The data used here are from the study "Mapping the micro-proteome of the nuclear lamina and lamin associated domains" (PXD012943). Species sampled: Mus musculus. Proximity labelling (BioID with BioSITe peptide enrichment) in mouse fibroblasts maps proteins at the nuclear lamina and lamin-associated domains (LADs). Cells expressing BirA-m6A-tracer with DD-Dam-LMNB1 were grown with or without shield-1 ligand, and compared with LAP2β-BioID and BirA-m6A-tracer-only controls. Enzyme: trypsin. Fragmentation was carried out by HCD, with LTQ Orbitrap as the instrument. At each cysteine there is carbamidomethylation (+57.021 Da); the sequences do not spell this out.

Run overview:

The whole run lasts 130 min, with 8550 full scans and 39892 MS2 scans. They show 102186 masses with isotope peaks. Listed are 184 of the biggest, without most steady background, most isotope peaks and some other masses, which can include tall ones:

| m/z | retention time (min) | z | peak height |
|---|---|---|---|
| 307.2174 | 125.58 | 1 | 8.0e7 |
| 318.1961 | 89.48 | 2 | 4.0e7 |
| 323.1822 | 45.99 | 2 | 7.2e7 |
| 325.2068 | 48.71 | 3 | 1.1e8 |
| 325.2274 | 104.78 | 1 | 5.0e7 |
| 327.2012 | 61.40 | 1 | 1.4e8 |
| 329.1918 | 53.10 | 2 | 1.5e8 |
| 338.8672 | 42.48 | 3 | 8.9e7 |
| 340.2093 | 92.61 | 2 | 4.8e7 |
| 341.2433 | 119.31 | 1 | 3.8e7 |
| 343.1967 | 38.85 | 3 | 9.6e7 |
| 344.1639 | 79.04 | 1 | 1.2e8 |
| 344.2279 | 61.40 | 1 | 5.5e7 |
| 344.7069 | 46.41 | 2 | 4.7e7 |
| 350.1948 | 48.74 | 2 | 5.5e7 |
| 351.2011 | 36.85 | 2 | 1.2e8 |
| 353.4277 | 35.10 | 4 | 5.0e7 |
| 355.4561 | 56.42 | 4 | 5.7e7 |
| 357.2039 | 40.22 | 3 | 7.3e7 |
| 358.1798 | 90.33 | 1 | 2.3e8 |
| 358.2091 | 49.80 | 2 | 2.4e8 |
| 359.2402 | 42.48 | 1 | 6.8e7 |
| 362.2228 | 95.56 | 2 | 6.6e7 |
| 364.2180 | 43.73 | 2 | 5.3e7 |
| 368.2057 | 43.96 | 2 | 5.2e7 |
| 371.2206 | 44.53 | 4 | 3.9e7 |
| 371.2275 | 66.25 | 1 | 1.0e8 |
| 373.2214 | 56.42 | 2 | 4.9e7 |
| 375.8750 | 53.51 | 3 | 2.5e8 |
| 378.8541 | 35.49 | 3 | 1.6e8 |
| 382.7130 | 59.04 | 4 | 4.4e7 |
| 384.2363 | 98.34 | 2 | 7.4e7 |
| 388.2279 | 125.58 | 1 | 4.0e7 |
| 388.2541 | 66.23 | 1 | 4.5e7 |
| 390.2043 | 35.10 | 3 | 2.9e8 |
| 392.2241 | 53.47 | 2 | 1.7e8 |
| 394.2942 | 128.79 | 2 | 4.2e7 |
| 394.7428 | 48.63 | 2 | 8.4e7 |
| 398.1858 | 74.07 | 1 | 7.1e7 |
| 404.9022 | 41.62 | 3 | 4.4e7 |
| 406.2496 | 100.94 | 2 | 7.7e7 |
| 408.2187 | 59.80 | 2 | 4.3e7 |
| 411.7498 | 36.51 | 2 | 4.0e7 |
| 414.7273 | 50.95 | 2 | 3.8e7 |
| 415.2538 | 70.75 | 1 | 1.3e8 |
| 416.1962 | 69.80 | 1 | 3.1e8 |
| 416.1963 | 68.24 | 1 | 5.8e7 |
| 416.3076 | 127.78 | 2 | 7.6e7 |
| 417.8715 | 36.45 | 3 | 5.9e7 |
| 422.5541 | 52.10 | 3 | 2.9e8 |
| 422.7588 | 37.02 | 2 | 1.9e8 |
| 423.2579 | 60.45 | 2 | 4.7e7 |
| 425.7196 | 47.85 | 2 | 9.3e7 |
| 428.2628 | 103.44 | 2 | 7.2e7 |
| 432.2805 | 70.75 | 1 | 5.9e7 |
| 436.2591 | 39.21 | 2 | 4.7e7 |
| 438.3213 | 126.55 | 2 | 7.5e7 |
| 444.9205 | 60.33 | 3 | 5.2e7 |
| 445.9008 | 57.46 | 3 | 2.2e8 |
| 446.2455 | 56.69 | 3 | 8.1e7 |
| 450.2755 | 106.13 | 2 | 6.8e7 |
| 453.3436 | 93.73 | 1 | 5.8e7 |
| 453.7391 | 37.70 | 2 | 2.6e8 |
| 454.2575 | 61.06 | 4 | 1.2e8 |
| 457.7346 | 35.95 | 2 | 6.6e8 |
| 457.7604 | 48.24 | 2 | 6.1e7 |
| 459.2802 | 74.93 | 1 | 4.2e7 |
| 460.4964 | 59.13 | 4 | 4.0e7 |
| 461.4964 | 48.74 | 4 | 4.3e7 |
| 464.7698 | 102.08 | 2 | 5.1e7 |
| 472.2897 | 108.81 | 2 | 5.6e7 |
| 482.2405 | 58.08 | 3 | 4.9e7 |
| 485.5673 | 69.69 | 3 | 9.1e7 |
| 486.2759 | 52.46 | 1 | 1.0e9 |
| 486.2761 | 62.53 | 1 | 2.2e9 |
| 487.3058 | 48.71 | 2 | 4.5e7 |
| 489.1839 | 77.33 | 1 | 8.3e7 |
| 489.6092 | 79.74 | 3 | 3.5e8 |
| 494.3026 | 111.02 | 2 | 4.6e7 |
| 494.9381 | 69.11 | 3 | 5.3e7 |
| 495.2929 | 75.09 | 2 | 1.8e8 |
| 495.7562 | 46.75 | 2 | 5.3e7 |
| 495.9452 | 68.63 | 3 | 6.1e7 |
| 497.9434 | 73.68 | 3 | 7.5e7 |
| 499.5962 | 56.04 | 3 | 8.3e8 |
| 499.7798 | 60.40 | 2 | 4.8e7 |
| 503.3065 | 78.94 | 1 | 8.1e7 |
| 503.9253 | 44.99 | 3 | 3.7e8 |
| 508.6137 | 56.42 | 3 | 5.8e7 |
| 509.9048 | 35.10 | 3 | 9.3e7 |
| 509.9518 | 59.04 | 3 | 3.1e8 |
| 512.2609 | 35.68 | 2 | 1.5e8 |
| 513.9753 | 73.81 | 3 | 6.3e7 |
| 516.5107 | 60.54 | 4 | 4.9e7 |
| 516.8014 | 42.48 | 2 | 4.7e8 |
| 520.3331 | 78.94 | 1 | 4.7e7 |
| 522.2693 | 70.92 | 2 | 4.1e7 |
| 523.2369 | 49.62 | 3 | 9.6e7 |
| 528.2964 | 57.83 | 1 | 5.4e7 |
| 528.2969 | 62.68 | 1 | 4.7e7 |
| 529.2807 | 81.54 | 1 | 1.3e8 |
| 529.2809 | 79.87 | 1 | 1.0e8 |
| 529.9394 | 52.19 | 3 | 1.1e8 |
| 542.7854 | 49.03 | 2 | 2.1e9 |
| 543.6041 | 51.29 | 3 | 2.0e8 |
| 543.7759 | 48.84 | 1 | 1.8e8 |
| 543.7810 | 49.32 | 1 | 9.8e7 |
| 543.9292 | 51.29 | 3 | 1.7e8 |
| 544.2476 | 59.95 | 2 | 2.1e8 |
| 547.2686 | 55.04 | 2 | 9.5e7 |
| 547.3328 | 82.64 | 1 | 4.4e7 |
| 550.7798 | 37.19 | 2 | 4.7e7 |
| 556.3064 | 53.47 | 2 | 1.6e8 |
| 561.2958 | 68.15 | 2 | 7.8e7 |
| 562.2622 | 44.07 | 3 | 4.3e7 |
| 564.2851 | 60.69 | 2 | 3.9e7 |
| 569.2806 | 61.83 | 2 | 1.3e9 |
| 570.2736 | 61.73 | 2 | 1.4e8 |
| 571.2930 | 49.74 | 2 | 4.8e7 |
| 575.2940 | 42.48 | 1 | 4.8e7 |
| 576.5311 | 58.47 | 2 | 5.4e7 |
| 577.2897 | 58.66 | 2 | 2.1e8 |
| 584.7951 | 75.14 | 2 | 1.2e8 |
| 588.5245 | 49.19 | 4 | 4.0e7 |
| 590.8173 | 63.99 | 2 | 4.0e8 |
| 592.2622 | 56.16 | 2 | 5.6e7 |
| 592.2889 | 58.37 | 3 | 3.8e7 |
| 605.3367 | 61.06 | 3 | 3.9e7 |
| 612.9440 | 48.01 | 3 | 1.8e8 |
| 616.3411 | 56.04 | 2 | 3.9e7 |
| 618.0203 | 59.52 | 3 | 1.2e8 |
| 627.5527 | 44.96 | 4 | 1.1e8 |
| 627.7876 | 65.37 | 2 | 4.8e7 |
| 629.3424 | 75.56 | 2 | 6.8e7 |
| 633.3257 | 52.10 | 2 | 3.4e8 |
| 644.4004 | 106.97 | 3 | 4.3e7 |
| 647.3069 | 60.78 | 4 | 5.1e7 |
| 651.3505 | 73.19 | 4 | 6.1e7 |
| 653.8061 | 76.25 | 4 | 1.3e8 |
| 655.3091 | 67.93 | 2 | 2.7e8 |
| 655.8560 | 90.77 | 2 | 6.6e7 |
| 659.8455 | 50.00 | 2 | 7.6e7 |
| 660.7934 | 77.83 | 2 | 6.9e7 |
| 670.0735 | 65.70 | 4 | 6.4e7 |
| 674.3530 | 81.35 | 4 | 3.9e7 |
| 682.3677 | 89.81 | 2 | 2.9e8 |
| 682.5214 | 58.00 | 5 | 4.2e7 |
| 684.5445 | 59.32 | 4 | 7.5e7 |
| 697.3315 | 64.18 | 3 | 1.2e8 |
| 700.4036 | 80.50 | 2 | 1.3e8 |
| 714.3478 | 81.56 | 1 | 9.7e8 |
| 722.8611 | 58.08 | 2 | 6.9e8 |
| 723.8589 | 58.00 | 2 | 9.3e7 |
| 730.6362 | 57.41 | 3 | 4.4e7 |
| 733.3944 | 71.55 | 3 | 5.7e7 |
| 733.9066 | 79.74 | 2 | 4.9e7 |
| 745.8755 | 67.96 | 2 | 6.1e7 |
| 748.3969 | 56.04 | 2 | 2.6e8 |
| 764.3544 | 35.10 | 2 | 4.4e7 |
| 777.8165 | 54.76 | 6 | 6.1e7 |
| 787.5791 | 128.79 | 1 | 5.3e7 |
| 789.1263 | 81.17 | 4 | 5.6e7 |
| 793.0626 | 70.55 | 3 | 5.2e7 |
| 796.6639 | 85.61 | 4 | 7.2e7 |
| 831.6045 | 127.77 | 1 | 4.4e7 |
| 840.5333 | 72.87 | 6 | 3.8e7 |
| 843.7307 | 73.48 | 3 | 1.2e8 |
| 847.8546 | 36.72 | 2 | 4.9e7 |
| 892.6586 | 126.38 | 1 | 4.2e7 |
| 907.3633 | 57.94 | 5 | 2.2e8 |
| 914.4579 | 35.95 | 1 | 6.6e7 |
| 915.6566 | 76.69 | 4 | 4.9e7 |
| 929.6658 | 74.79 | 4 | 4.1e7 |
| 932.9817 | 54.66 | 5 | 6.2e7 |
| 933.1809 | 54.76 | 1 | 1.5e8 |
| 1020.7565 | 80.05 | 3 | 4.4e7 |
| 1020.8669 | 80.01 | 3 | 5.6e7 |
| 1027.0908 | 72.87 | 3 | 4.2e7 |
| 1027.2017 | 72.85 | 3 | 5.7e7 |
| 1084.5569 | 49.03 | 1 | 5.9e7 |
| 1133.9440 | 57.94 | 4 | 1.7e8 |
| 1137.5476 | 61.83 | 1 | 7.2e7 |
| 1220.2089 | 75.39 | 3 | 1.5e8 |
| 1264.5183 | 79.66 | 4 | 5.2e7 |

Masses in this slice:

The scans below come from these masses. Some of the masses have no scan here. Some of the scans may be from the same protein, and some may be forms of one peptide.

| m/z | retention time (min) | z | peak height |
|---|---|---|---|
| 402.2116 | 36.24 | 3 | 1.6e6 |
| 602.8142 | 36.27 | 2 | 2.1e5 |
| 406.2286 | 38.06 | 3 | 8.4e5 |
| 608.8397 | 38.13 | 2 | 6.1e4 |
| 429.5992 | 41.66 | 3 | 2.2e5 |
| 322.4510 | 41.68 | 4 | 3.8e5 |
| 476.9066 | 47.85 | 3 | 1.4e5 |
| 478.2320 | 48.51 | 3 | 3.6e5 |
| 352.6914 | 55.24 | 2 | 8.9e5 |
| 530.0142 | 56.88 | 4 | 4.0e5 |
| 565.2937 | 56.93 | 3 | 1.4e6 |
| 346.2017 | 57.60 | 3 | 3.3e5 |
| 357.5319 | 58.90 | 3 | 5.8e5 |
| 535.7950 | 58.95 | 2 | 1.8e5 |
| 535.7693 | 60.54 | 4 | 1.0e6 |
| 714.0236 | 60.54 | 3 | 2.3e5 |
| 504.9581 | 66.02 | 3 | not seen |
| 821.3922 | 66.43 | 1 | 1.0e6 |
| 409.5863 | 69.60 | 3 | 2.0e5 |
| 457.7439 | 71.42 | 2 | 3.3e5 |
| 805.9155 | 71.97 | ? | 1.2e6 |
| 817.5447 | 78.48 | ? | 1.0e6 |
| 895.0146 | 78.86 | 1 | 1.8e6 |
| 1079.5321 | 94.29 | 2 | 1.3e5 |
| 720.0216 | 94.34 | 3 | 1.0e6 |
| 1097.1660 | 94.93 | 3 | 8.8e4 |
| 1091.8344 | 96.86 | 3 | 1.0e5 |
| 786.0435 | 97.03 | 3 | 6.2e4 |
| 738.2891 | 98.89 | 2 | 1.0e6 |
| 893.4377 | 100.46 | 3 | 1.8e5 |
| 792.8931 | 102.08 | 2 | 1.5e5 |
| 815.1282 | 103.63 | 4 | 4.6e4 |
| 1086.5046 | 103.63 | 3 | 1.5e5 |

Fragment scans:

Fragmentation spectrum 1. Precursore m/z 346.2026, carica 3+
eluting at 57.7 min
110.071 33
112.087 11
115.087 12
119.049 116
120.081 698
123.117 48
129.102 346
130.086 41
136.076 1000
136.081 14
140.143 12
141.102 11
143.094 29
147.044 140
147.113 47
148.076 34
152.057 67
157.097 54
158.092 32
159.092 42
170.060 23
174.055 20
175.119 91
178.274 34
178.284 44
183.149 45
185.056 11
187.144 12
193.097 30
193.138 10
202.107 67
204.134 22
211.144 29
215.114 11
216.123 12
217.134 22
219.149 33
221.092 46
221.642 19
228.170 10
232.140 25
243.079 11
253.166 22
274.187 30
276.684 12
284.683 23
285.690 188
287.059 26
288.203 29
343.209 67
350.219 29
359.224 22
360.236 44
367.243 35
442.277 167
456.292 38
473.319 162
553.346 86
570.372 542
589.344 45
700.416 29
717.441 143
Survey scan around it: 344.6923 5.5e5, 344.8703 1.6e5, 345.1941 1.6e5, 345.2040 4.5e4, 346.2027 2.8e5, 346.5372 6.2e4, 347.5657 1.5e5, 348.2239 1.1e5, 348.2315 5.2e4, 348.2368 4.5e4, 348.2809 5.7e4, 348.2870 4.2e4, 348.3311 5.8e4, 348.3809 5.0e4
Hits:
1) YGVFPLRGK (99%)
Protein: DNA topoisomerase 2-alpha (Top2a, Q01320) (or a close relative)
Interpreted peaks:
  136.076 Imm-Y
  120.081 Imm-F
  570.372 y5
  129.102 y1-H2O
  285.690 y5++
  473.319 y4
  717.441 y6
  553.346 y5-NH3
  343.209 y3-NH3
  157.097 int GV
  147.113 y1
  221.092 b2
  183.149 int PL-CO
  360.236 y3
  130.086 y1-NH3
  456.292 y4-NH3
  367.243 int PLR
  193.097 a2
  700.416 y6-NH3
  211.144 int PL
  359.224 y6++
  204.134 y2
  112.087 Imm-R-NH3

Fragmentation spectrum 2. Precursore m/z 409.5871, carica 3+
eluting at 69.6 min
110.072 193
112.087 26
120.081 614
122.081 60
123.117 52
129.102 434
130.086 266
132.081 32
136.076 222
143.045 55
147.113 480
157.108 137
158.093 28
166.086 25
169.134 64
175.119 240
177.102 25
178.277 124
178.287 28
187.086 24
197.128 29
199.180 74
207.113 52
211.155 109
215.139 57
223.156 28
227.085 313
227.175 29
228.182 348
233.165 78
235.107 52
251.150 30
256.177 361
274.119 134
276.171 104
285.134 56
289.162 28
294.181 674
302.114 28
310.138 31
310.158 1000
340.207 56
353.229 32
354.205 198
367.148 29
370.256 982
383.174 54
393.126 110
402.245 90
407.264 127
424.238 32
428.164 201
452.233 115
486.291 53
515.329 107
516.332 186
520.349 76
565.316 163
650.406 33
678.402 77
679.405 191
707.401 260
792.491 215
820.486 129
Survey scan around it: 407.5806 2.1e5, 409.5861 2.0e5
Hits:
1) RVPK[Biotin]LIFK (90%)
Protein: Zinc finger protein 281 (Znf281, Q99LI5)
Interpreted peaks:
  294.181 y2
  120.081 b2-NH3++
  147.113 y1
  129.102 y1-H2O
  256.177 b2
  228.182 a2
  130.086 y1-NH3
  707.401 b4
  792.491 a5
  354.205 b4++
  679.405 a4
  565.316 int PK[Biotin]L
  820.486 b5
  407.264 y3
  276.171 y2-H2O
  678.402 int PK[Biotin]LI
  520.349 y4
  486.291 y6++
  353.229 b3
  112.087 Imm-R-NH3

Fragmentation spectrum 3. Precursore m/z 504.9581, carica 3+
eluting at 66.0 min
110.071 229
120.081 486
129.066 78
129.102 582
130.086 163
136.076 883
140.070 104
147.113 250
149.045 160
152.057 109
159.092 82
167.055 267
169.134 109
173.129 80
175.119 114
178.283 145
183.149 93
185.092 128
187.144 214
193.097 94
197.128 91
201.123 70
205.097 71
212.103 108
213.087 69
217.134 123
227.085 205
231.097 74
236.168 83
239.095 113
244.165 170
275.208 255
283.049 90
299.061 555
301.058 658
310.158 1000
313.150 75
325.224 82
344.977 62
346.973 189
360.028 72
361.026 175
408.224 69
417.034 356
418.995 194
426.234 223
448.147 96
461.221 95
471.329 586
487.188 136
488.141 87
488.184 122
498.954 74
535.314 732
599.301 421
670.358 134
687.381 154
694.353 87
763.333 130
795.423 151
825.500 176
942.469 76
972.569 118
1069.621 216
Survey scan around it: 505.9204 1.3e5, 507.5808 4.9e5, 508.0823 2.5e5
Hits:
1) QTTLPFK[Biotin]PVKK (90%)
Protein: DNA topoisomerase 2-alpha (Top2a, Q01320)
Interpreted peaks:
  535.314 y7++
  471.329 y4
  129.102 y1-H2O
  120.081 Imm-F
  599.301 int PFK[Biotin]
  275.208 y2
  147.113 y1
  426.234 b4-H2O
  1069.621 y7
  825.500 y5
  130.086 y1-NH3
  795.423 int PFK[Biotin]PV
  670.358 b6-H2O
  972.569 y6
  212.103 b2-H2O
  236.168 y4++
  325.224 int PVK
  313.150 b3-H2O
  498.954 precursor-H2O+++
  213.087 b2-NH3

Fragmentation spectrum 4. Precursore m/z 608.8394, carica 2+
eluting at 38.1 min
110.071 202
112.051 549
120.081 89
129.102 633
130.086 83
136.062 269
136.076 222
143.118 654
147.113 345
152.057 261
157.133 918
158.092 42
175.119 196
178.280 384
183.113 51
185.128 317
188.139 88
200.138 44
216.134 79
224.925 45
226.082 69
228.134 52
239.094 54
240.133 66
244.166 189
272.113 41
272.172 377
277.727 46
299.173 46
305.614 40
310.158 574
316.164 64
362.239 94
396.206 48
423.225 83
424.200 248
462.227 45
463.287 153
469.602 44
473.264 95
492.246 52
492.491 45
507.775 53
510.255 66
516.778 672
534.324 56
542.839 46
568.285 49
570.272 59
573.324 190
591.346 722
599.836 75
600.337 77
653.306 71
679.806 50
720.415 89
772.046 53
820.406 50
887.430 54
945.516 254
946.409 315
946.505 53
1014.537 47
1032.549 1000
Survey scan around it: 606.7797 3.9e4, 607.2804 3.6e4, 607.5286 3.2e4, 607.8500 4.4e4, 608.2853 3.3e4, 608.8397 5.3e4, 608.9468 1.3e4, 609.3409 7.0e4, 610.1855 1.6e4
Hits:
1) AISK[Biotin]GATSKK (90%)
Protein: DNA topoisomerase 2-alpha (Top2a, Q01320)
Interpreted peaks:
  1032.549 y8
  157.133 a2
  591.346 y6
  516.778 y8++
  129.102 y1-H2O
  147.113 y1
  185.128 b2
  945.516 y7
  573.324 y9++
  244.166 a3
  463.287 y4
  473.264 y7++
  362.239 y3
  188.139 int SK-CO
  130.086 y1-NH3
  216.134 int SK
  600.337 precursor-H2O++ M+1
  599.836 precursor-H2O++
  570.272 int SK[Biotin]GA
  534.324 y5
  507.775 y8-H2O++
  1014.537 y8-H2O

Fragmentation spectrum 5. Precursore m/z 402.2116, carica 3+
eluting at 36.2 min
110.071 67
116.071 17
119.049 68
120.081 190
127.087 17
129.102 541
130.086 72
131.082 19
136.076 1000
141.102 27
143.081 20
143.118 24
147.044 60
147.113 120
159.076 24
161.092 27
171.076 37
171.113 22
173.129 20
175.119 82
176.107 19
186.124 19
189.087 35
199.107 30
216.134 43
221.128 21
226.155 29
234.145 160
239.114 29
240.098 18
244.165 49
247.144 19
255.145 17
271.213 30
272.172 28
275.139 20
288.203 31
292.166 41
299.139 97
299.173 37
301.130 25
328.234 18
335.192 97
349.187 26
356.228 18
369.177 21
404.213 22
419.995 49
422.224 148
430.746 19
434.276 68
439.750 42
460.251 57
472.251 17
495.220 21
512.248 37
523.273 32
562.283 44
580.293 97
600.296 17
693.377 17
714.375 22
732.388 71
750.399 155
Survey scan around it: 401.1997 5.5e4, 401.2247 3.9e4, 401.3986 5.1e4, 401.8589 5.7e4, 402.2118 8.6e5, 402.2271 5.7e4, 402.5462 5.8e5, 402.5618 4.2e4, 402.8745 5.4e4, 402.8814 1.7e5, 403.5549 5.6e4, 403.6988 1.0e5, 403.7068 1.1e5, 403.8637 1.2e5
Hits:
1) YYKGLGTSTSK (99%)
Protein: DNA topoisomerase 2-alpha (Top2a, Q01320)
Interpreted peaks:
  136.076 Imm-Y
  129.102 y1-H2O
  234.145 y2
  750.399 y8
  422.224 y4
  147.113 y1
  580.293 y6
  299.139 a2
  335.192 y3
  130.086 y1-NH3
  732.388 y8-H2O
  562.283 y6-H2O
  216.134 y2-H2O
  439.750 y9++
  292.166 int YK
  512.248 b4
  171.076 int TS-H2O
  189.087 int TS
  523.273 y5
  161.092 int TS-CO
  349.187 int YKG
  143.118 int GL-CO
  159.076 int GT
  171.113 int GL
  404.213 y4-H2O
  495.220 b4-NH3
  186.124 int KG
  131.082 int GT-CO
  430.746 y9-H2O++
  356.228 int KGLG
  693.377 y7

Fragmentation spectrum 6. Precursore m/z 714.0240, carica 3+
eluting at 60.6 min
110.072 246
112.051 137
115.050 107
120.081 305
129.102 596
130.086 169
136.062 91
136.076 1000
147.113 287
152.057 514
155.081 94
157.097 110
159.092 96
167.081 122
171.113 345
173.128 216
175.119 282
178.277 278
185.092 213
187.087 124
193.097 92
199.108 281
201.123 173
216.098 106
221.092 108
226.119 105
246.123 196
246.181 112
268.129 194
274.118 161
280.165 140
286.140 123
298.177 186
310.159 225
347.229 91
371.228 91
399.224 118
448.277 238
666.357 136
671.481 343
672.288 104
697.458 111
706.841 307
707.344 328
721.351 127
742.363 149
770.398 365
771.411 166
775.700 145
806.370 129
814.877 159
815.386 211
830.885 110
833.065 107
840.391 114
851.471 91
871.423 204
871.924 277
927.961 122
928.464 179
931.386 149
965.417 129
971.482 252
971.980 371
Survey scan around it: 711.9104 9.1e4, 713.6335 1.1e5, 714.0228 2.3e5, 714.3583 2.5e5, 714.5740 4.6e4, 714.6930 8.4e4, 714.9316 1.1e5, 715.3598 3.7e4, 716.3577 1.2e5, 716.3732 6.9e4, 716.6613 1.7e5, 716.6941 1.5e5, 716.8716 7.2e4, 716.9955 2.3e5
Hits:
1) TPSLITDYREYHTDTTVK (99%)
Protein: DNA topoisomerase 2-alpha (Top2a, Q01320)
Interpreted peaks:
  136.076 Imm-Y
  129.102 y1-H2O
  971.980 y16++ M+1
  171.113 a2
  707.344 y11++ M+1
  706.841 y11++
  147.113 y1
  199.108 b2
  871.924 y14++ M+1
  971.482 y16++
  110.072 Imm-H
  448.277 y4
  815.386 y13++ M+1
  871.423 y14++
  268.129 b3-H2O
  298.177 int PSL
  928.464 y15++ M+1
  130.086 y1-NH3
  814.877 y13++
  280.165 int PSL-H2O
  806.370 y13-NH3++
  286.140 b3
  927.961 y15++
  399.224 b4
  246.181 y2
  371.228 a4
  347.229 y3

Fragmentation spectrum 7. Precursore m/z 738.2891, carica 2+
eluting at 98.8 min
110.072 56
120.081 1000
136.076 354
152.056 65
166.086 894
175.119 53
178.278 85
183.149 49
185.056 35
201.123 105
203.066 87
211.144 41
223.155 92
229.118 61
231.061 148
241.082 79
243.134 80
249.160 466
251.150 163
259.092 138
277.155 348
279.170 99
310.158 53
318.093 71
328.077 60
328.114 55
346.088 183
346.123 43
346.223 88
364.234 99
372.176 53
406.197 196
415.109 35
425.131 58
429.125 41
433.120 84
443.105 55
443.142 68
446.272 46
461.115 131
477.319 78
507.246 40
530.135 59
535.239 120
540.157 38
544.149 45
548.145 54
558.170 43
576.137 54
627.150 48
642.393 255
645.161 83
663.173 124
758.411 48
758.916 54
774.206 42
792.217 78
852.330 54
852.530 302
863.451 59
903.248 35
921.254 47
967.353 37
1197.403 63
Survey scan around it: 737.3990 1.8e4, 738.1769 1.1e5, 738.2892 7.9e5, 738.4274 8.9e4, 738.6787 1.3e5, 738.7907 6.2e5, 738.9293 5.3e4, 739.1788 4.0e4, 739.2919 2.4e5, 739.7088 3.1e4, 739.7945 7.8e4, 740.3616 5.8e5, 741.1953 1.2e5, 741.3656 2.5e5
Hits:
1) YLEESDDDDDLF (99%)
Protein: DNA topoisomerase 2-alpha (Top2a, Q01320)
Interpreted peaks:
  120.081 Imm-F
  166.086 y1
  249.160 a2
  136.076 Imm-Y
  277.155 b2
  406.197 b3
  346.088 int DDD
  231.061 int DD
  259.092 int EE
  461.115 int DDDD
  535.239 b4
  201.123 int DL-CO
  279.170 y2
  203.066 int SD
  433.120 int SDDD
  243.134 int LE
  241.082 int EE-H2O
  318.093 int SDD
  1197.403 b10
  229.118 int DL
  328.114 int EES-H2O
  852.330 b7
  372.176 int LEE
  346.123 int EES
  507.246 a4
  967.353 b8
  185.056 int SD-H2O
Further peaks fit a co-eluting peptide: HLILPEKYPPPTELLDLQPLPVSALR (4+, m/z 738.18): y1 175.119, b2 251.150, b3 364.234, y4 446.272, b4 477.319, y6 642.393, y8 852.530

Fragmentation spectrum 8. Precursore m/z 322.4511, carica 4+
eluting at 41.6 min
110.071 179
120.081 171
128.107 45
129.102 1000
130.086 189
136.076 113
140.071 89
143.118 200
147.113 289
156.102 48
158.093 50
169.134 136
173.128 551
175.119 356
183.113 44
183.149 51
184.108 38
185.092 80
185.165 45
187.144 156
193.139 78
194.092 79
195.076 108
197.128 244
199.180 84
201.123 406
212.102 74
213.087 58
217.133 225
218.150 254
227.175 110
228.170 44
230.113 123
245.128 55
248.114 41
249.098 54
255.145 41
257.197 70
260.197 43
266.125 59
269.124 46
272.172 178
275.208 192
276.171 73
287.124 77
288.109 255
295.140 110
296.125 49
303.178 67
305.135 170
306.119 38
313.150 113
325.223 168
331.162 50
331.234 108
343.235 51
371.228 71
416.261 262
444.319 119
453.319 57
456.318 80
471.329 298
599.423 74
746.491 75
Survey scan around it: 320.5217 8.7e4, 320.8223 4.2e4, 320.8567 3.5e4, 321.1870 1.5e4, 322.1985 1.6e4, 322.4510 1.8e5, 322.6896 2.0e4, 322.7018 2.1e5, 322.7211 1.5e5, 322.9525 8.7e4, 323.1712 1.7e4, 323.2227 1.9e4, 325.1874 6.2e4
Compared with scan 3, this peptide measures about 226.08 Da lighter. Recurring here: scan 3's y1, y2 and y4. Moved by the same mass: scan 3's y5 to 599.423, y6 to 746.491.
Hits:
1) QTTLPFKPVKK (99%)
Protein: DNA topoisomerase 2-alpha (Top2a, Q01320)
Interpreted peaks:
  129.102 y1-H2O
  471.329 y4
  147.113 y1
  275.208 y2
  130.086 y1-NH3
  120.081 Imm-F
  230.113 b2
  313.150 b3-H2O
  746.491 y6
  212.102 b2-H2O
  599.423 y5
  257.197 y2-H2O
  213.087 b2-NH3
  453.319 y4-H2O
  331.162 b3

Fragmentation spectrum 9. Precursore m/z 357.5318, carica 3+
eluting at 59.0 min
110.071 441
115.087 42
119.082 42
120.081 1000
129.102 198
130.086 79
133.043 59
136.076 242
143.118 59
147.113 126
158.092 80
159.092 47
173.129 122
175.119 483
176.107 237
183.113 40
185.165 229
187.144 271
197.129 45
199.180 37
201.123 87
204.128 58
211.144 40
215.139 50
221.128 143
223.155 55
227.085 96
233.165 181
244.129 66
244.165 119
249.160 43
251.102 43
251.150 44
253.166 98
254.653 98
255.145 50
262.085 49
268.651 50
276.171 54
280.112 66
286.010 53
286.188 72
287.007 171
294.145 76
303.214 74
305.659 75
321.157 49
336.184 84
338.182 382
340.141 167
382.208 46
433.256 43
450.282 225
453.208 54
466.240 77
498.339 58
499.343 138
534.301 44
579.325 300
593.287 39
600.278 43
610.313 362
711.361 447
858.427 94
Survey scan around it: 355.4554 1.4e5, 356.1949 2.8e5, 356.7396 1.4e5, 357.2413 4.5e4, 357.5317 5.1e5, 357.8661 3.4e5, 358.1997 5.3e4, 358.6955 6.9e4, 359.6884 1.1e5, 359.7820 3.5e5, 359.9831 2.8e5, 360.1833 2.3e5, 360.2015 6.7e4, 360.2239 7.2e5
Hits:
1) VLFTCFKR (99%)
Protein: DNA topoisomerase 2-alpha (Top2a, Q01320) (or a close relative)
Interpreted peaks:
  120.081 Imm-F
  175.119 y1
  711.361 y5
  610.313 y4
  185.165 a2
  450.282 y3
  858.427 y6
  158.092 y1-NH3
  305.659 y4++
  303.214 y2
  286.188 y2-NH3
  133.043 Imm-C(cam)
  433.256 y3-NH3
  593.287 y4-NH3

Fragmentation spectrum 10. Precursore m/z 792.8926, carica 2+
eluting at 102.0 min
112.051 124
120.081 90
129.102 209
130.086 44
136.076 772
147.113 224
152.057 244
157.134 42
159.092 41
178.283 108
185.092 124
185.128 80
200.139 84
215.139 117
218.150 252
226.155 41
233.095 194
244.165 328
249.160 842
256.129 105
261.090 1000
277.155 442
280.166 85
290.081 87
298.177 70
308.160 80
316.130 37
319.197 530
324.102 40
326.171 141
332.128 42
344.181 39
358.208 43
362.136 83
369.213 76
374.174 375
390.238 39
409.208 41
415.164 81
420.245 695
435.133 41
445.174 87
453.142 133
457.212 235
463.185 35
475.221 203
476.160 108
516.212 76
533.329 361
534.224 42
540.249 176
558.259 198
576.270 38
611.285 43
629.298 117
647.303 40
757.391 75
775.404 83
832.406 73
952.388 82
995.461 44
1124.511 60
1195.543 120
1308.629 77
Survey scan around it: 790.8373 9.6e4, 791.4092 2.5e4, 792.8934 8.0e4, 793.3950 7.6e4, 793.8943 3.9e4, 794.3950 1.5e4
Hits:
1) YLLAEYCEWLPK (99%)
Protein: DEAH (Asp-Glu-Ala-His) box polypeptide 37 (Dhx37, Q6NZL1)
Interpreted peaks:
  249.160 a2
  136.076 Imm-Y
  277.155 b2
  244.165 y2
  147.113 y1
  129.102 y1-H2O
  453.142 int EYC
  1195.543 y9
  476.160 int CEW
  1308.629 y10
  832.406 y6
  1124.511 y8
  130.086 y1-NH3
  995.461 y7
  159.092 Imm-W
  435.133 int EYC-H2O
  226.155 y2-H2O
  390.238 b3

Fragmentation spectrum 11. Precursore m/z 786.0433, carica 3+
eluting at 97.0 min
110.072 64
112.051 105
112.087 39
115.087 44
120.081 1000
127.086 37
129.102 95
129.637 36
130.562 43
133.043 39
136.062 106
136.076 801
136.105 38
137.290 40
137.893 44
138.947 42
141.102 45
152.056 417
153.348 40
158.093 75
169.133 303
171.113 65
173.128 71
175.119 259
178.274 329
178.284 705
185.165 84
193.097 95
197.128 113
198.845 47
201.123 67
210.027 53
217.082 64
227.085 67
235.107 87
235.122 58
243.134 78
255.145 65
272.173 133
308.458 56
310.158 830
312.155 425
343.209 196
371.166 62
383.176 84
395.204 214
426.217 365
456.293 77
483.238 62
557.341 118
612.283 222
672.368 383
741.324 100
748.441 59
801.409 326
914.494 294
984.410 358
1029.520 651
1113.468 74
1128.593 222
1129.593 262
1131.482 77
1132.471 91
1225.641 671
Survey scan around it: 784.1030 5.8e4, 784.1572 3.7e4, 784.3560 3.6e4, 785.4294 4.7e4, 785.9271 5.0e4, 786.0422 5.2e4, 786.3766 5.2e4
Hits:
1) AK[Biotin]GEEQDFPVDLEDTIAPR (90%)
Protein: DNA topoisomerase 2-alpha (Top2a, Q01320)
Interpreted peaks:
  120.081 Imm-F
  1225.641 y11
  1029.520 y9
  312.155 int PVD
  672.368 y6
  426.217 b2
  984.410 b7
  801.409 y7
  169.133 int PV-CO
  914.494 y8
  1129.593 y10 M+1
  175.119 y1
  1128.593 y10
  612.283 b4
  343.209 y3
  272.173 y2
  557.341 y5
  197.128 int PV
  741.324 b5
  243.134 int LE
  1131.482 b8
  456.293 y4
  158.093 y1-NH3
  1113.468 b8-H2O
  255.145 y2-NH3
  217.082 int DT
  483.238 b3
  371.166 b5++
  112.087 Imm-R-NH3

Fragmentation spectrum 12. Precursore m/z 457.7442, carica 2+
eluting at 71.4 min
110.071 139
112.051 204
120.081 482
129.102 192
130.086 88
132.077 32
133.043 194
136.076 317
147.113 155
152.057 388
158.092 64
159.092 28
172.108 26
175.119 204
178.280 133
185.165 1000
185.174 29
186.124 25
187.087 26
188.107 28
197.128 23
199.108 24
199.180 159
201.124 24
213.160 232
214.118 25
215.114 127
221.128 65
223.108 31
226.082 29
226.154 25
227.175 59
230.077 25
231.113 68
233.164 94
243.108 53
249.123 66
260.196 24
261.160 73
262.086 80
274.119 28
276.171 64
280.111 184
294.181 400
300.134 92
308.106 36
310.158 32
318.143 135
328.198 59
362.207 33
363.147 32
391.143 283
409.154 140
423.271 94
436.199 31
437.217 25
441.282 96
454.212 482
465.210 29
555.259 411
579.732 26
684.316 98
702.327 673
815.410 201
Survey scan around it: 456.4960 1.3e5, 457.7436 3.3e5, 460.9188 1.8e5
Compared with scan 9, the neutral mass is about 156.10 Da lighter. Shifted by that mass: scan 9's y2 to 147.113 (y1 here), y3 to 294.181 (y2 here), y4 to 454.212 (y3 here), y5 to 555.259 (y4 here), y6 to 702.327 (y5 here).
Hits:
1) VLFTCFK (99%)
Protein: DNA topoisomerase 2-alpha (Top2a, Q01320) (or a close relative)
Interpreted peaks:
  185.165 a2
  702.327 y5
  120.081 Imm-F
  454.212 y3
  555.259 y4
  294.181 y2
  391.143 int FTC-H2O
  213.160 b2
  815.410 y6
  133.043 Imm-C(cam)
  129.102 y1-H2O
  280.111 int CF-CO
  147.113 y1
  409.154 int FTC
  684.316 y5-H2O
  233.164 int LF-CO
  130.086 y1-NH3
  262.086 int TC
  261.160 int LF
  231.113 int FT-H2O
  249.123 int FT
  221.128 int FT-CO
  276.171 y2-H2O
  308.106 int CF
  362.207 int LFT
  436.199 y3-H2O

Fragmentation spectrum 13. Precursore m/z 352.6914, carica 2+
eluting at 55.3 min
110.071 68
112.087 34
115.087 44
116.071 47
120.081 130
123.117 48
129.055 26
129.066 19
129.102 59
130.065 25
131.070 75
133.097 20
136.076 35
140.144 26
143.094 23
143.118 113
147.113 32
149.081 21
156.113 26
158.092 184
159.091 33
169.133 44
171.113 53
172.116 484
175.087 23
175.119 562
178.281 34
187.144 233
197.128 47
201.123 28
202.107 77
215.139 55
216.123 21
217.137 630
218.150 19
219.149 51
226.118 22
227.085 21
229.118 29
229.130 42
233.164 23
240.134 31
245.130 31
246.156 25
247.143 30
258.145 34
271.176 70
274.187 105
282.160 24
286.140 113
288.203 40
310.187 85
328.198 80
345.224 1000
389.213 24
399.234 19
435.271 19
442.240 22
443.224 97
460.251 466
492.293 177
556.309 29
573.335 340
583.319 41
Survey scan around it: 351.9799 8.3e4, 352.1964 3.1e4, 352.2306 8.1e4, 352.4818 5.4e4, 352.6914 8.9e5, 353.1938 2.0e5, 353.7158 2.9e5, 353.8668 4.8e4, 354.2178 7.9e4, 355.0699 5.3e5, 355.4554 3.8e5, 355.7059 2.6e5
Hits:
1) MLAGNAK (85%)
2) MLGAGGAK (10%)
Protein: Phosphatidylcholine translocator ABCB4 (Abcb4, P21440)
Interpreted peaks under the best match:
  217.137 a2
  460.251 y5
  573.335 y6
  443.224 y5-NH3
  129.102 y1-H2O
  147.113 y1
  245.130 b2
  556.309 y6-NH3
  201.123 y2-NH3
  389.213 y4
  218.150 y2

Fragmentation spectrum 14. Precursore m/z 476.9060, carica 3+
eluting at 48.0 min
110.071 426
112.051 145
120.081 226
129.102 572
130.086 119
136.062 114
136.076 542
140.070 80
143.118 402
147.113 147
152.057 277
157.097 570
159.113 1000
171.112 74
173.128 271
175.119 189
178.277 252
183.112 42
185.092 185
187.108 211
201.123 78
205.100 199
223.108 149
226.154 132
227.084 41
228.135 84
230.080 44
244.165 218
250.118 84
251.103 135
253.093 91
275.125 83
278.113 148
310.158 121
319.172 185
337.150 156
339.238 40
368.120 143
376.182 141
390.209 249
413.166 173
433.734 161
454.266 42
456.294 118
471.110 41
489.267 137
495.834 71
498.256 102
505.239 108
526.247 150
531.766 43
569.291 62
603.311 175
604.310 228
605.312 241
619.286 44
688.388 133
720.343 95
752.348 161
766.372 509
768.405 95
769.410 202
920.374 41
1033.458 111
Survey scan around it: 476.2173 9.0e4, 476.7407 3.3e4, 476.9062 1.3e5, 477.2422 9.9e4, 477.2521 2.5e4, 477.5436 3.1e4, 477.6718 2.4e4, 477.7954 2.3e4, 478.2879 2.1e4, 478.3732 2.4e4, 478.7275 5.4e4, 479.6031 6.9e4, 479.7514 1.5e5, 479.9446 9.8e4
Hits:
1) GIPKLDDANDAGSR (90%)
Protein: DNA topoisomerase 2-alpha (Top2a, Q01320)
Interpreted peaks:
  143.118 a2
  390.209 y4
  175.119 y1
  319.172 y3
  337.150 y7-NH3++
  1033.458 y10
  505.239 y5
  171.112 b2
  619.286 y6
  920.374 y9

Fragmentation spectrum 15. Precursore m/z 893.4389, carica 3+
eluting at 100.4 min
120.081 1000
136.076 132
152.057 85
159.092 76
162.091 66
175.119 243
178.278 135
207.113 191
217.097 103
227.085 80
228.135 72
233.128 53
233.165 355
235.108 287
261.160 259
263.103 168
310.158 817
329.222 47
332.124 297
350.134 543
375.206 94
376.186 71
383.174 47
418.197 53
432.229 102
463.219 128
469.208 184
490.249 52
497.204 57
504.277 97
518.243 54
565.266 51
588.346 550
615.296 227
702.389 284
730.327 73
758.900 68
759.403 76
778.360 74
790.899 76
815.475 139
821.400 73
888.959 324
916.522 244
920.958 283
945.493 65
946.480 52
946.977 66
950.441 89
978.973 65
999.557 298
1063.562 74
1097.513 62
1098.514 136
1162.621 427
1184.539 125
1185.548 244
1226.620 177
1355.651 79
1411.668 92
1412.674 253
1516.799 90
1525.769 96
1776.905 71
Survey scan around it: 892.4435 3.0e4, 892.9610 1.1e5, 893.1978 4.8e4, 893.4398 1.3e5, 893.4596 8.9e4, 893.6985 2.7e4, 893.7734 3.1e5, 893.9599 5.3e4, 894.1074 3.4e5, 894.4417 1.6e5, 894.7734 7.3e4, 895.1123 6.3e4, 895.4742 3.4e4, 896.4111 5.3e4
Hits:
1) LDSHLENESKLNLSQDQPPGDSVR (60%)
2) other (40%)
Protein: Centromere protein J (Cpap, A0A2R8VK38), if the peptide is right
Interpreted peaks:
  1412.674 y13
  1185.548 y11
  175.119 y1
  1098.514 y10
  1525.769 y14
  790.899 b14++
Further peaks fit a co-eluting peptide: LFIGGLSFETTDESLR (2+, m/z 892.96): b2 261.160, y4 504.277, y7 821.400, y8 950.441, y9 1097.513, y10 1184.539, y13 1411.668

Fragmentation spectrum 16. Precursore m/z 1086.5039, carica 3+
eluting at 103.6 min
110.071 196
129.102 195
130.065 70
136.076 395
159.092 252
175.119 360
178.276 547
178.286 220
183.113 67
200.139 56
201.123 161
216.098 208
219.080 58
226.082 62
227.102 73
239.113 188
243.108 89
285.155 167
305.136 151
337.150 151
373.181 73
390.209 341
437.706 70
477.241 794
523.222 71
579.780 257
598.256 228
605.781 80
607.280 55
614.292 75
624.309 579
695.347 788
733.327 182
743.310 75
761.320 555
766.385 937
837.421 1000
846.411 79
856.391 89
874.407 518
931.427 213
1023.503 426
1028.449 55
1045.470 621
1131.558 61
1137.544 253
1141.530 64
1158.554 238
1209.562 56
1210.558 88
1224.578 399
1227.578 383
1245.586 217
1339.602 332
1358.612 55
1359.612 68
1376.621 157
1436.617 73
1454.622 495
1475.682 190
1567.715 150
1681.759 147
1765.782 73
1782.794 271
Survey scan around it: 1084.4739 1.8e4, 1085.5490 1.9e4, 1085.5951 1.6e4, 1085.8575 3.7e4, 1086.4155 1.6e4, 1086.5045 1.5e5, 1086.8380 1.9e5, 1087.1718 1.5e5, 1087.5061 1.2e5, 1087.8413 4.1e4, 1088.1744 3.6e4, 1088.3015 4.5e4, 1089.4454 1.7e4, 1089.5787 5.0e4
Hits:
1) HTQSSGYLGNLSMVTNLDDSNWAAAFSSQR (99%)
Protein: Nuclear pore complex protein Nup107 (Nup107, Q8BH74)
Interpreted peaks:
  837.421 y8
  766.385 y7
  477.241 y4
  695.347 y6
  1045.470 b10
  624.309 y5
  761.320 b7
  874.407 b8
  1454.622 y13
  1023.503 y9
  1224.578 y11
  136.076 Imm-Y
  1227.578 b12-H2O
  175.119 y1
  390.209 y3
  1339.602 y12
  1782.794 y16
  579.780 b11++
  1137.544 y10
  159.092 Imm-W
  1158.554 b11
  598.256 b6
  1245.586 b12
  931.427 b9
  216.098 int QS
  110.071 Imm-H
  1475.682 b14
  239.113 b2
  733.327 a7
  285.155 int LGN
  201.123 int LS
  1376.621 b13
  1567.715 y14
  1681.759 y15
  856.391 b8-H2O
  846.411 a8
  614.292 b12-H2O++
  743.310 b7-H2O
  1765.782 y16-NH3
  373.181 y3-NH3
  1436.617 y13-H2O
  523.222 b5-H2O
  437.706 b8++
  1359.612 b13-H2O M+1
  183.113 int LS-H2O
  1141.530 b11-NH3
  219.080 int SM
  1028.449 b10-NH3
  1358.612 b13-H2O
  607.280 y5-NH3

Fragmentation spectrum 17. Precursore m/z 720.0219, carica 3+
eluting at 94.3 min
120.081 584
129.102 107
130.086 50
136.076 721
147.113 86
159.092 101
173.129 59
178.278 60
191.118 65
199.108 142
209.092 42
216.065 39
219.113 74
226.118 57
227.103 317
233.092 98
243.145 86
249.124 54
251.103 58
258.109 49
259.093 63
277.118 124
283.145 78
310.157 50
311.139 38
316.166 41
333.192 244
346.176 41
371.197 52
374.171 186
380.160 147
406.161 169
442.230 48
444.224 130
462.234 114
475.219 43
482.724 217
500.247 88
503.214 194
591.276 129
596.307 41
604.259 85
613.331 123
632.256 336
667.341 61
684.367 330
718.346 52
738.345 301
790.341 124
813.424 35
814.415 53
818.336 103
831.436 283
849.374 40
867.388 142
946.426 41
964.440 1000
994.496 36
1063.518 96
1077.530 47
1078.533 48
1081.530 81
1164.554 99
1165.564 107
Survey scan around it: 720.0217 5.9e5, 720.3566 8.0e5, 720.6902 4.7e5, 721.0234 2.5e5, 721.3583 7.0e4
Hits:
1) NKQEIAFYSLPEFEEWK (99%)
Protein: DNA topoisomerase 2-alpha (Top2a, Q01320)
Interpreted peaks:
  964.440 y7
  136.076 Imm-Y
  120.081 Imm-F
  632.256 int PEFEE
  684.367 b6
  227.103 int PE
  738.345 y5
  831.436 b7
  333.192 y2
  482.724 y7++
  503.214 int PEFE
  374.171 int PEF
  406.161 int EFE
  199.108 int PE-CO
  867.388 y6
  444.224 y3-H2O
  591.276 y4
  277.118 int EF
  613.331 b5
  462.234 y3
  129.102 y1-H2O
  1165.564 y9 M+1
  818.336 int PEFEEW
  159.092 Imm-W
  1164.554 y9
  233.092 int YS-H2O
  1063.518 b9-H2O
  500.247 b4
  147.113 y1
  243.145 b2
  1081.530 b9
  283.145 int FY-CO
  219.113 int AF
  191.118 int AF-CO
  259.093 int EE
  667.341 b6-NH3
  251.103 int YS
  226.118 b2-NH3
  249.124 int EF-CO
  814.415 b7-NH3
  130.086 y1-NH3
  258.109 int QE
  442.230 int QEIA
  1078.533 y8 M+1
  1077.530 y8
  209.092 int PE-H2O
  316.166 y2-NH3
  596.307 b5-NH3
  946.426 y7-H2O
  849.374 y6-H2O
  311.139 int FY
  994.496 b8
  813.424 b7-H2O

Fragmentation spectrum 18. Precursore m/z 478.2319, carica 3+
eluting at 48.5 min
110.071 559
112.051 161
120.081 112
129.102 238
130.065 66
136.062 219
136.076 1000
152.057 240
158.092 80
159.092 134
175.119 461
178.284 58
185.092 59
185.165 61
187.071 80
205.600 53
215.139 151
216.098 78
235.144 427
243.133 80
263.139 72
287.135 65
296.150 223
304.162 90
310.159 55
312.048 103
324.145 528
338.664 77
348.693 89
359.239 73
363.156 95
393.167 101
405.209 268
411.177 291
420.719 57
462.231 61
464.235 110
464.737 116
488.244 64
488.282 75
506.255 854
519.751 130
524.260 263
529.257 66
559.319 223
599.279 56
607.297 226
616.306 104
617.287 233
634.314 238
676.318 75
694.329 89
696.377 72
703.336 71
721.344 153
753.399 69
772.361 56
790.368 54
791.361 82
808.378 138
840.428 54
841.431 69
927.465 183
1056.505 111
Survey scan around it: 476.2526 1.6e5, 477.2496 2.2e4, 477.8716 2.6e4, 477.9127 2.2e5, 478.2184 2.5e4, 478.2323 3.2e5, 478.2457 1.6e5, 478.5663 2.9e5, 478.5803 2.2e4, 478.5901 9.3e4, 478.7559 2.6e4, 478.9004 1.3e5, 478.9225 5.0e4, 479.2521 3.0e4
Hits:
1) HWSLTSSQTTER (99%)
Protein: Nesprin-1 (Syne1, Q6ZWR6)
Interpreted peaks:
  506.255 y4
  110.071 Imm-H
  324.145 b2
  175.119 y1
  411.177 b3
  405.209 y3
  524.260 b4
  634.314 y5
  617.287 y5-NH3
  607.297 b5-H2O
  296.150 a2
  721.344 y6
  215.139 int LT
  808.378 y7
  159.092 Imm-W
  616.306 y5-H2O
  393.167 b3-H2O
  304.162 y2
  694.329 b6-H2O
  158.092 y1-NH3
  216.098 int SQ
  703.336 y6-H2O
  287.135 y2-NH3
  488.244 y4-H2O
  790.368 y7-H2O
Further peaks fit a co-eluting peptide: YVIESSGHAELAR (3+, m/z 477.91): b2 263.139, y3 359.239, y4 488.282, y5 559.319, y6 696.377, y7 753.399, y8 840.428, y9 927.465, y10 1056.505

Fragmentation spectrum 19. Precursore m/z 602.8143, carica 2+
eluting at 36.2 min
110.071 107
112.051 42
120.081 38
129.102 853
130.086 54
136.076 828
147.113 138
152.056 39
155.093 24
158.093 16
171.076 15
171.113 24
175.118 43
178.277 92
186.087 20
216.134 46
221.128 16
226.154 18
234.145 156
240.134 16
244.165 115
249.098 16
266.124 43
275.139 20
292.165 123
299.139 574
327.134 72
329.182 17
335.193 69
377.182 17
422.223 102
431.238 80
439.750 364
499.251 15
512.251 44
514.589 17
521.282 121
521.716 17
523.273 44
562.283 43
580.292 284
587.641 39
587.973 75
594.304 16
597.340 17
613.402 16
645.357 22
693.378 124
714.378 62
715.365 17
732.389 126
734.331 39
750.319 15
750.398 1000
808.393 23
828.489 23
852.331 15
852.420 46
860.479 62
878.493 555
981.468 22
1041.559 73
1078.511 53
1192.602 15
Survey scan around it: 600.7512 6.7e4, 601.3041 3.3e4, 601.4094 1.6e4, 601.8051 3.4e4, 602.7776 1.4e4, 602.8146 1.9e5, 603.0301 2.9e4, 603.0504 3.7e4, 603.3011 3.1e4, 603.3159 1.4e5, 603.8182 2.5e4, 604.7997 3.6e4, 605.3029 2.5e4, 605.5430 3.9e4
The same neutral mass as scan 5, at another charge and at about the same time. Recurring here: that scan's y2, y3, y4, y5, y6, y7, y8 and y9++.
Hits:
1) YYKGLGTSTSK (99%)
Protein: DNA topoisomerase 2-alpha (Top2a, Q01320)
Interpreted peaks:
  750.398 y8
  129.102 y1-H2O
  136.076 Imm-Y
  299.139 a2
  878.493 y9
  439.750 y9++
  580.292 y6
  234.145 y2
  147.113 y1
  732.389 y8-H2O
  693.378 y7
  292.165 int YK
  521.282 y10++
  422.223 y4
  431.238 y9-NH3++
  1041.559 y10
  327.134 b2
  335.193 y3
  860.479 y9-H2O
  130.086 y1-NH3
  216.134 y2-H2O
  852.420 b8-H2O
  523.273 y5
  512.251 b4
  562.283 y6-H2O
  171.113 int GL
  329.182 int GLGT
  594.304 precursor-NH3++

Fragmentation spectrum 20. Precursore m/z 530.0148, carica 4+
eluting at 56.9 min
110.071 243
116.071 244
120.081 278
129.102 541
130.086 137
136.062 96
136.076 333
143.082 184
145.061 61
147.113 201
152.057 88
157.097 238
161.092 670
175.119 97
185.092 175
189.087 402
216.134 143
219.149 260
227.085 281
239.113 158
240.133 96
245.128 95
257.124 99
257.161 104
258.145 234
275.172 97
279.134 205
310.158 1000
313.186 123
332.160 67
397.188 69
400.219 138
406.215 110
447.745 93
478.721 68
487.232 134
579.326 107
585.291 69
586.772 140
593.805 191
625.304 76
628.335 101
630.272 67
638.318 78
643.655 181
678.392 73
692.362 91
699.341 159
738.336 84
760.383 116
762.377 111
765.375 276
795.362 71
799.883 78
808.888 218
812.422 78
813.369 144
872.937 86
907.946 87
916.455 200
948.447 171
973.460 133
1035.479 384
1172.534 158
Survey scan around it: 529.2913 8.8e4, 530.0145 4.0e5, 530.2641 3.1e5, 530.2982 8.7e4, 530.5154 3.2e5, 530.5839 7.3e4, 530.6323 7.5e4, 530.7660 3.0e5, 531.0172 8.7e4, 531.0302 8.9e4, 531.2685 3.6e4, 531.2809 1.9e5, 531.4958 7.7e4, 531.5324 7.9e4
Hits:
1) TSPSKSPFLHSGMK[Biotin]MQK (90%)
Protein: AT-rich interactive domain-containing protein 1A (Arid1a, A2BH40)
Interpreted peaks:
  161.092 a2
  129.102 y1-H2O
  189.087 b2
  1035.479 y7
  120.081 Imm-F
  765.375 y11++
  110.071 Imm-H
  157.097 int SP-CO
  258.145 a3
  808.888 y12++
  147.113 y1
  916.455 y14++
  643.655 y15+++
  185.092 int SP
  948.447 y6
  1172.534 y8
  216.134 int SK
  586.772 y8++
  400.219 int SPSK
  130.086 y1-NH3
  313.186 int PSK
  760.383 y4
  406.215 y3
  257.161 y2-H2O
  275.172 y2
  245.128 int PF
  907.946 y14-NH3++
  872.937 y13++
  799.883 y12-H2O++
  332.160 int SPF
  630.272 int SGMK[Biotin]
  145.061 int SG

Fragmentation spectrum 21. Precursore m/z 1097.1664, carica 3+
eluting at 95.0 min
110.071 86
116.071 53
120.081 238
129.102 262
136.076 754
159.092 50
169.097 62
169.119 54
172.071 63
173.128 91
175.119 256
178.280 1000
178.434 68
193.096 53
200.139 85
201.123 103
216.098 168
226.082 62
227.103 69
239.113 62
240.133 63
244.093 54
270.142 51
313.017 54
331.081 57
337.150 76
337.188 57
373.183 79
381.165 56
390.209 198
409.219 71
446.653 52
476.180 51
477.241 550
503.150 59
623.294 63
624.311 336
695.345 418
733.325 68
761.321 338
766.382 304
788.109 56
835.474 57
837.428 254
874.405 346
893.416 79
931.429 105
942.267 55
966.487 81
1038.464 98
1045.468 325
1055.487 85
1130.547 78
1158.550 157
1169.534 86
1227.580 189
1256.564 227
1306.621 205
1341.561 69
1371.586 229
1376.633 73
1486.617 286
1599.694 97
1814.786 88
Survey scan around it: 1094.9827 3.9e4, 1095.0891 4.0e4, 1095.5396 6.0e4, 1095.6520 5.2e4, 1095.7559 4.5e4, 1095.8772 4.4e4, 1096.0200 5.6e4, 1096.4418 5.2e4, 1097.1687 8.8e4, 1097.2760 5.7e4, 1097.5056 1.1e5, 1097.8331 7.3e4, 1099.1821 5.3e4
Against scan 16, this peptide measures about 31.99 Da heavier. Recurring here: that scan's b13, y1, y3, y4, y5, y6, y7 and y8. Moved by the same mass: scan 16's y9 to 1055.487, y10 to 1169.534, y11 to 1256.564, y12 to 1371.586, y13 to 1486.617.
Hits:
1) HTQSSGYLGNLSMVTNLDDSNW[Dioxidation]AAAFSSQR (90%)
Protein: Nuclear pore complex protein Nup107 (Nup107, Q8BH74)
Interpreted peaks:
  136.076 Imm-Y
  477.241 y4
  695.345 y6
  874.405 b8
  761.321 b7
  624.311 y5
  1045.468 b10
  766.382 y7
  1486.617 y13
  175.119 y1
  837.428 y8
  120.081 Imm-F
  1371.586 y12
  1256.564 y11
  390.209 y3
  1227.580 b12-H2O
  216.098 int QS
  1158.550 b11
  931.429 b9
  201.123 int LS
  1038.464 y9-NH3
  1599.694 y14
  173.128 int LS-CO
  1814.786 y16
  1169.534 y10
  110.071 Imm-H
  1055.487 y9
  373.183 y3-NH3
  1376.633 b13
  733.325 a7
  623.294 b12++
  172.071 int GN
  239.113 b2
  381.165 b7++
  159.092 Imm-W

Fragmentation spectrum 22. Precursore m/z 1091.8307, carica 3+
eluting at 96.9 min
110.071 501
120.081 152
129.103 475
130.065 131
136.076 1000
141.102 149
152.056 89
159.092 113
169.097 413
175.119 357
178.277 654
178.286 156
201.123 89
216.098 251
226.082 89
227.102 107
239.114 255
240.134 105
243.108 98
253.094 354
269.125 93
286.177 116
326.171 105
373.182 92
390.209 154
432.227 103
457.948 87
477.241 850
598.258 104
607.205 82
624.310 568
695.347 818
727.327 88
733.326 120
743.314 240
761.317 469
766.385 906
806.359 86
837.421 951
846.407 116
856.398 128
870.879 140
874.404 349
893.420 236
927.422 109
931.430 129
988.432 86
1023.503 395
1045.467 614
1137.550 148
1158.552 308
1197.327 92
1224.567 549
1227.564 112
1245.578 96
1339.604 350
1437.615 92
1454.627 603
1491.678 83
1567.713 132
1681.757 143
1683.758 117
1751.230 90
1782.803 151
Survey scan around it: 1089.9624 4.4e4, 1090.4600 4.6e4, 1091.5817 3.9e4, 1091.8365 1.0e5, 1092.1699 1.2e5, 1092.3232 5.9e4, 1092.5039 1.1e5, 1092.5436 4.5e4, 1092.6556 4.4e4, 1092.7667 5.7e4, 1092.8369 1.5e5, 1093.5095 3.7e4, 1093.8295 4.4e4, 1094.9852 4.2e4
Relative to scan 16, this peptide measures about 15.98 Da heavier. The peaks in common include scan 16's y9, y10, y11, y12, y13, y14, y15 and y16. Shifted by that mass: that scan's b14 to 1491.678.
Hits:
1) HTQSSGYLGNLSM[Oxidation]VTNLDDSNWAAAFSSQR (99%)
Protein: Nuclear pore complex protein Nup107 (Nup107, Q8BH74)
Interpreted peaks:
  136.076 Imm-Y
  837.421 y8
  766.385 y7
  477.241 y4
  695.347 y6
  1045.467 b10
  1454.627 y13
  624.310 y5
  1224.567 y11
  110.071 Imm-H
  761.317 b7
  1023.503 y9
  175.119 y1
  1339.604 y12
  874.404 b8
  1158.552 b11
  239.114 b2
  216.098 int QS
  743.314 b7-H2O
  390.209 y3
  120.081 Imm-F
  1782.803 y16
  1137.550 y10
  1681.757 y15
  1567.713 y14
  931.430 b9
  856.398 b8-H2O
  733.326 a7
  846.407 a8
  159.092 Imm-W
  1227.564 b12-H2O
  598.258 b6
  1245.578 b12
  373.182 y3-NH3
  201.123 int LS
  1491.678 b14

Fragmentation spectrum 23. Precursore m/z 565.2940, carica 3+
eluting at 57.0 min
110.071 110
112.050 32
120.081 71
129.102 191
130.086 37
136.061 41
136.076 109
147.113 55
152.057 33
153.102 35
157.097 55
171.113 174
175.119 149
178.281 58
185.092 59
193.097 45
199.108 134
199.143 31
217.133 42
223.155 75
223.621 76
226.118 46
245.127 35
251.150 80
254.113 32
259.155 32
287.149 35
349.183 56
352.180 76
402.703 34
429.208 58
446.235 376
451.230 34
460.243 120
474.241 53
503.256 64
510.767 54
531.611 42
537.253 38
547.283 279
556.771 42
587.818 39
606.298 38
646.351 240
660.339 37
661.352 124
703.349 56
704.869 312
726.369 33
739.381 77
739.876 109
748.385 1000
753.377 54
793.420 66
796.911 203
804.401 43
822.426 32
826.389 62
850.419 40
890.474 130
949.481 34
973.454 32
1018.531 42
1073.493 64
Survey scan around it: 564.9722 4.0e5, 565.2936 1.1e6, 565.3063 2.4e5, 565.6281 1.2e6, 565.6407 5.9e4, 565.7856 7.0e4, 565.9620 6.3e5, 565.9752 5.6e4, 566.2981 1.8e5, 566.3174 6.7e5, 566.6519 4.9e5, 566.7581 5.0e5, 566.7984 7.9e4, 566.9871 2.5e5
Hits:
1) TPSSFRQPFVTPSSR (99%)
Protein: Nuclear pore complex protein Nup107 (Nup107, Q8BH74)
Interpreted peaks:
  748.385 y13++
  446.235 y4
  704.869 y12++
  547.283 y5
  646.351 y6
  796.911 y14++
  171.113 a2
  175.119 y1
  199.108 b2
  890.474 y8
  661.352 y11++
  739.876 y13-NH3++
  739.381 y13-H2O++
  223.621 y4++
  120.081 Imm-F
  793.420 y7
  185.092 int PS
  429.208 y4-NH3
  703.349 int PSSFRQ
  349.183 y3
  157.097 int PS-CO
  226.118 int QP
  804.401 b7
  531.611 y14+++
  1018.531 y9
  587.818 y10++
  245.127 y2-NH3
  451.230 b8++
  402.703 b7++

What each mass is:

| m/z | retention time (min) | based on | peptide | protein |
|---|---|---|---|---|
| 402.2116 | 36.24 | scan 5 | YYKGLGTSTSK | Top2a |
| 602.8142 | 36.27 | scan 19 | YYKGLGTSTSK | Top2a |
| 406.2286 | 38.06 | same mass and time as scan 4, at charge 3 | AISK[Biotin]GATSKK | Top2a |
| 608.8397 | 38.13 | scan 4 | AISK[Biotin]GATSKK | Top2a |
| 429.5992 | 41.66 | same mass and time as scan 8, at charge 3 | QTTLPFKPVKK | Top2a |
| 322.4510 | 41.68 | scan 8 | QTTLPFKPVKK | Top2a |
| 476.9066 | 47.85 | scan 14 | GIPKLDDANDAGSR | Top2a |
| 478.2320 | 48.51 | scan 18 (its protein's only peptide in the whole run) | HWSLTSSQTTER | Syne1 (rests on one peptide) |
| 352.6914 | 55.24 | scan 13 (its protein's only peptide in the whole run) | MLAGNAK | Abcb4 (rests on one peptide) |
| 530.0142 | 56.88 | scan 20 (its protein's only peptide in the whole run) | TSPSKSPFLHSGMK[Biotin]MQK | Arid1a (rests on one peptide) |
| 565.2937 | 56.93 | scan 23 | TPSSFRQPFVTPSSR | Nup107 |
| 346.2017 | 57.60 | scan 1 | YGVFPLRGK | Top2a (or a close relative) |
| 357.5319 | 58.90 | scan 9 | VLFTCFKR | Top2a (or a close relative) |
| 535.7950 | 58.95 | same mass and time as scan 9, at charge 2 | VLFTCFKR | Top2a (or a close relative) |
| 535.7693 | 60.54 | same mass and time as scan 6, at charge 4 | TPSLITDYREYHTDTTVK | Top2a |
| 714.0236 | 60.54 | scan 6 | TPSLITDYREYHTDTTVK | Top2a |
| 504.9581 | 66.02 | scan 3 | QTTLPFK[Biotin]PVKK | Top2a |
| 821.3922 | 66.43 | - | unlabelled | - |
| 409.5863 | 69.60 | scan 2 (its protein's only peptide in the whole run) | RVPK[Biotin]LIFK | Znf281 (rests on one peptide) |
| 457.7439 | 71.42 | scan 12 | VLFTCFK | Top2a (or a close relative) |
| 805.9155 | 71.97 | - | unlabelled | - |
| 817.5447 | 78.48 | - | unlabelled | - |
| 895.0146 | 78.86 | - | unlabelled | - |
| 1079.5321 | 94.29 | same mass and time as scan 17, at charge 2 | NKQEIAFYSLPEFEEWK | Top2a |
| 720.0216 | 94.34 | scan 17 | NKQEIAFYSLPEFEEWK | Top2a |
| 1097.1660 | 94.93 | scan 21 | HTQSSGYLGNLSMVTNLDDSNW[Dioxidation]AAAFSSQR | Nup107 |
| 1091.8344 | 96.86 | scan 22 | HTQSSGYLGNLSM[Oxidation]VTNLDDSNWAAAFSSQR | Nup107 |
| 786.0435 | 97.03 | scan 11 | AK[Biotin]GEEQDFPVDLEDTIAPR | Top2a |
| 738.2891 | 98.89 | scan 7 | YLEESDDDDDLF | Top2a |
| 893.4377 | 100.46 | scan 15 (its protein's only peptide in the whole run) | LDSHLENESKLNLSQDQPPGDSVR (uncertain) | Cpap, if the peptide is right (rests on one peptide) |
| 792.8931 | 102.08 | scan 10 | YLLAEYCEWLPK | Dhx37 |
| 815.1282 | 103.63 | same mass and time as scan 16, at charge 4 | HTQSSGYLGNLSMVTNLDDSNWAAAFSSQR | Nup107 |
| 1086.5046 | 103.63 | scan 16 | HTQSSGYLGNLSMVTNLDDSNWAAAFSSQR | Nup107 |

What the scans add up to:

- Scans 1, 3, 4, 5, 6, 7, 8, 9, 11, 12, 14, 17 and 19: 11 peptides of DNA topoisomerase 2-alpha (Top2a, Q01320). These scans cover residues 436-449, 480-488, 582-598, 611-621, 728-735, 949-966, 1273-1283, 1477-1505 and 1517-1528 of its 1528 residues. 3 of the peptides could also come from a close relative.
- Scans 16, 21, 22 and 23: 2 peptides of Nuclear pore complex protein Nup107 (Nup107, Q8BH74). These scans cover residues 55-69 and 90-119 of its 926 residues.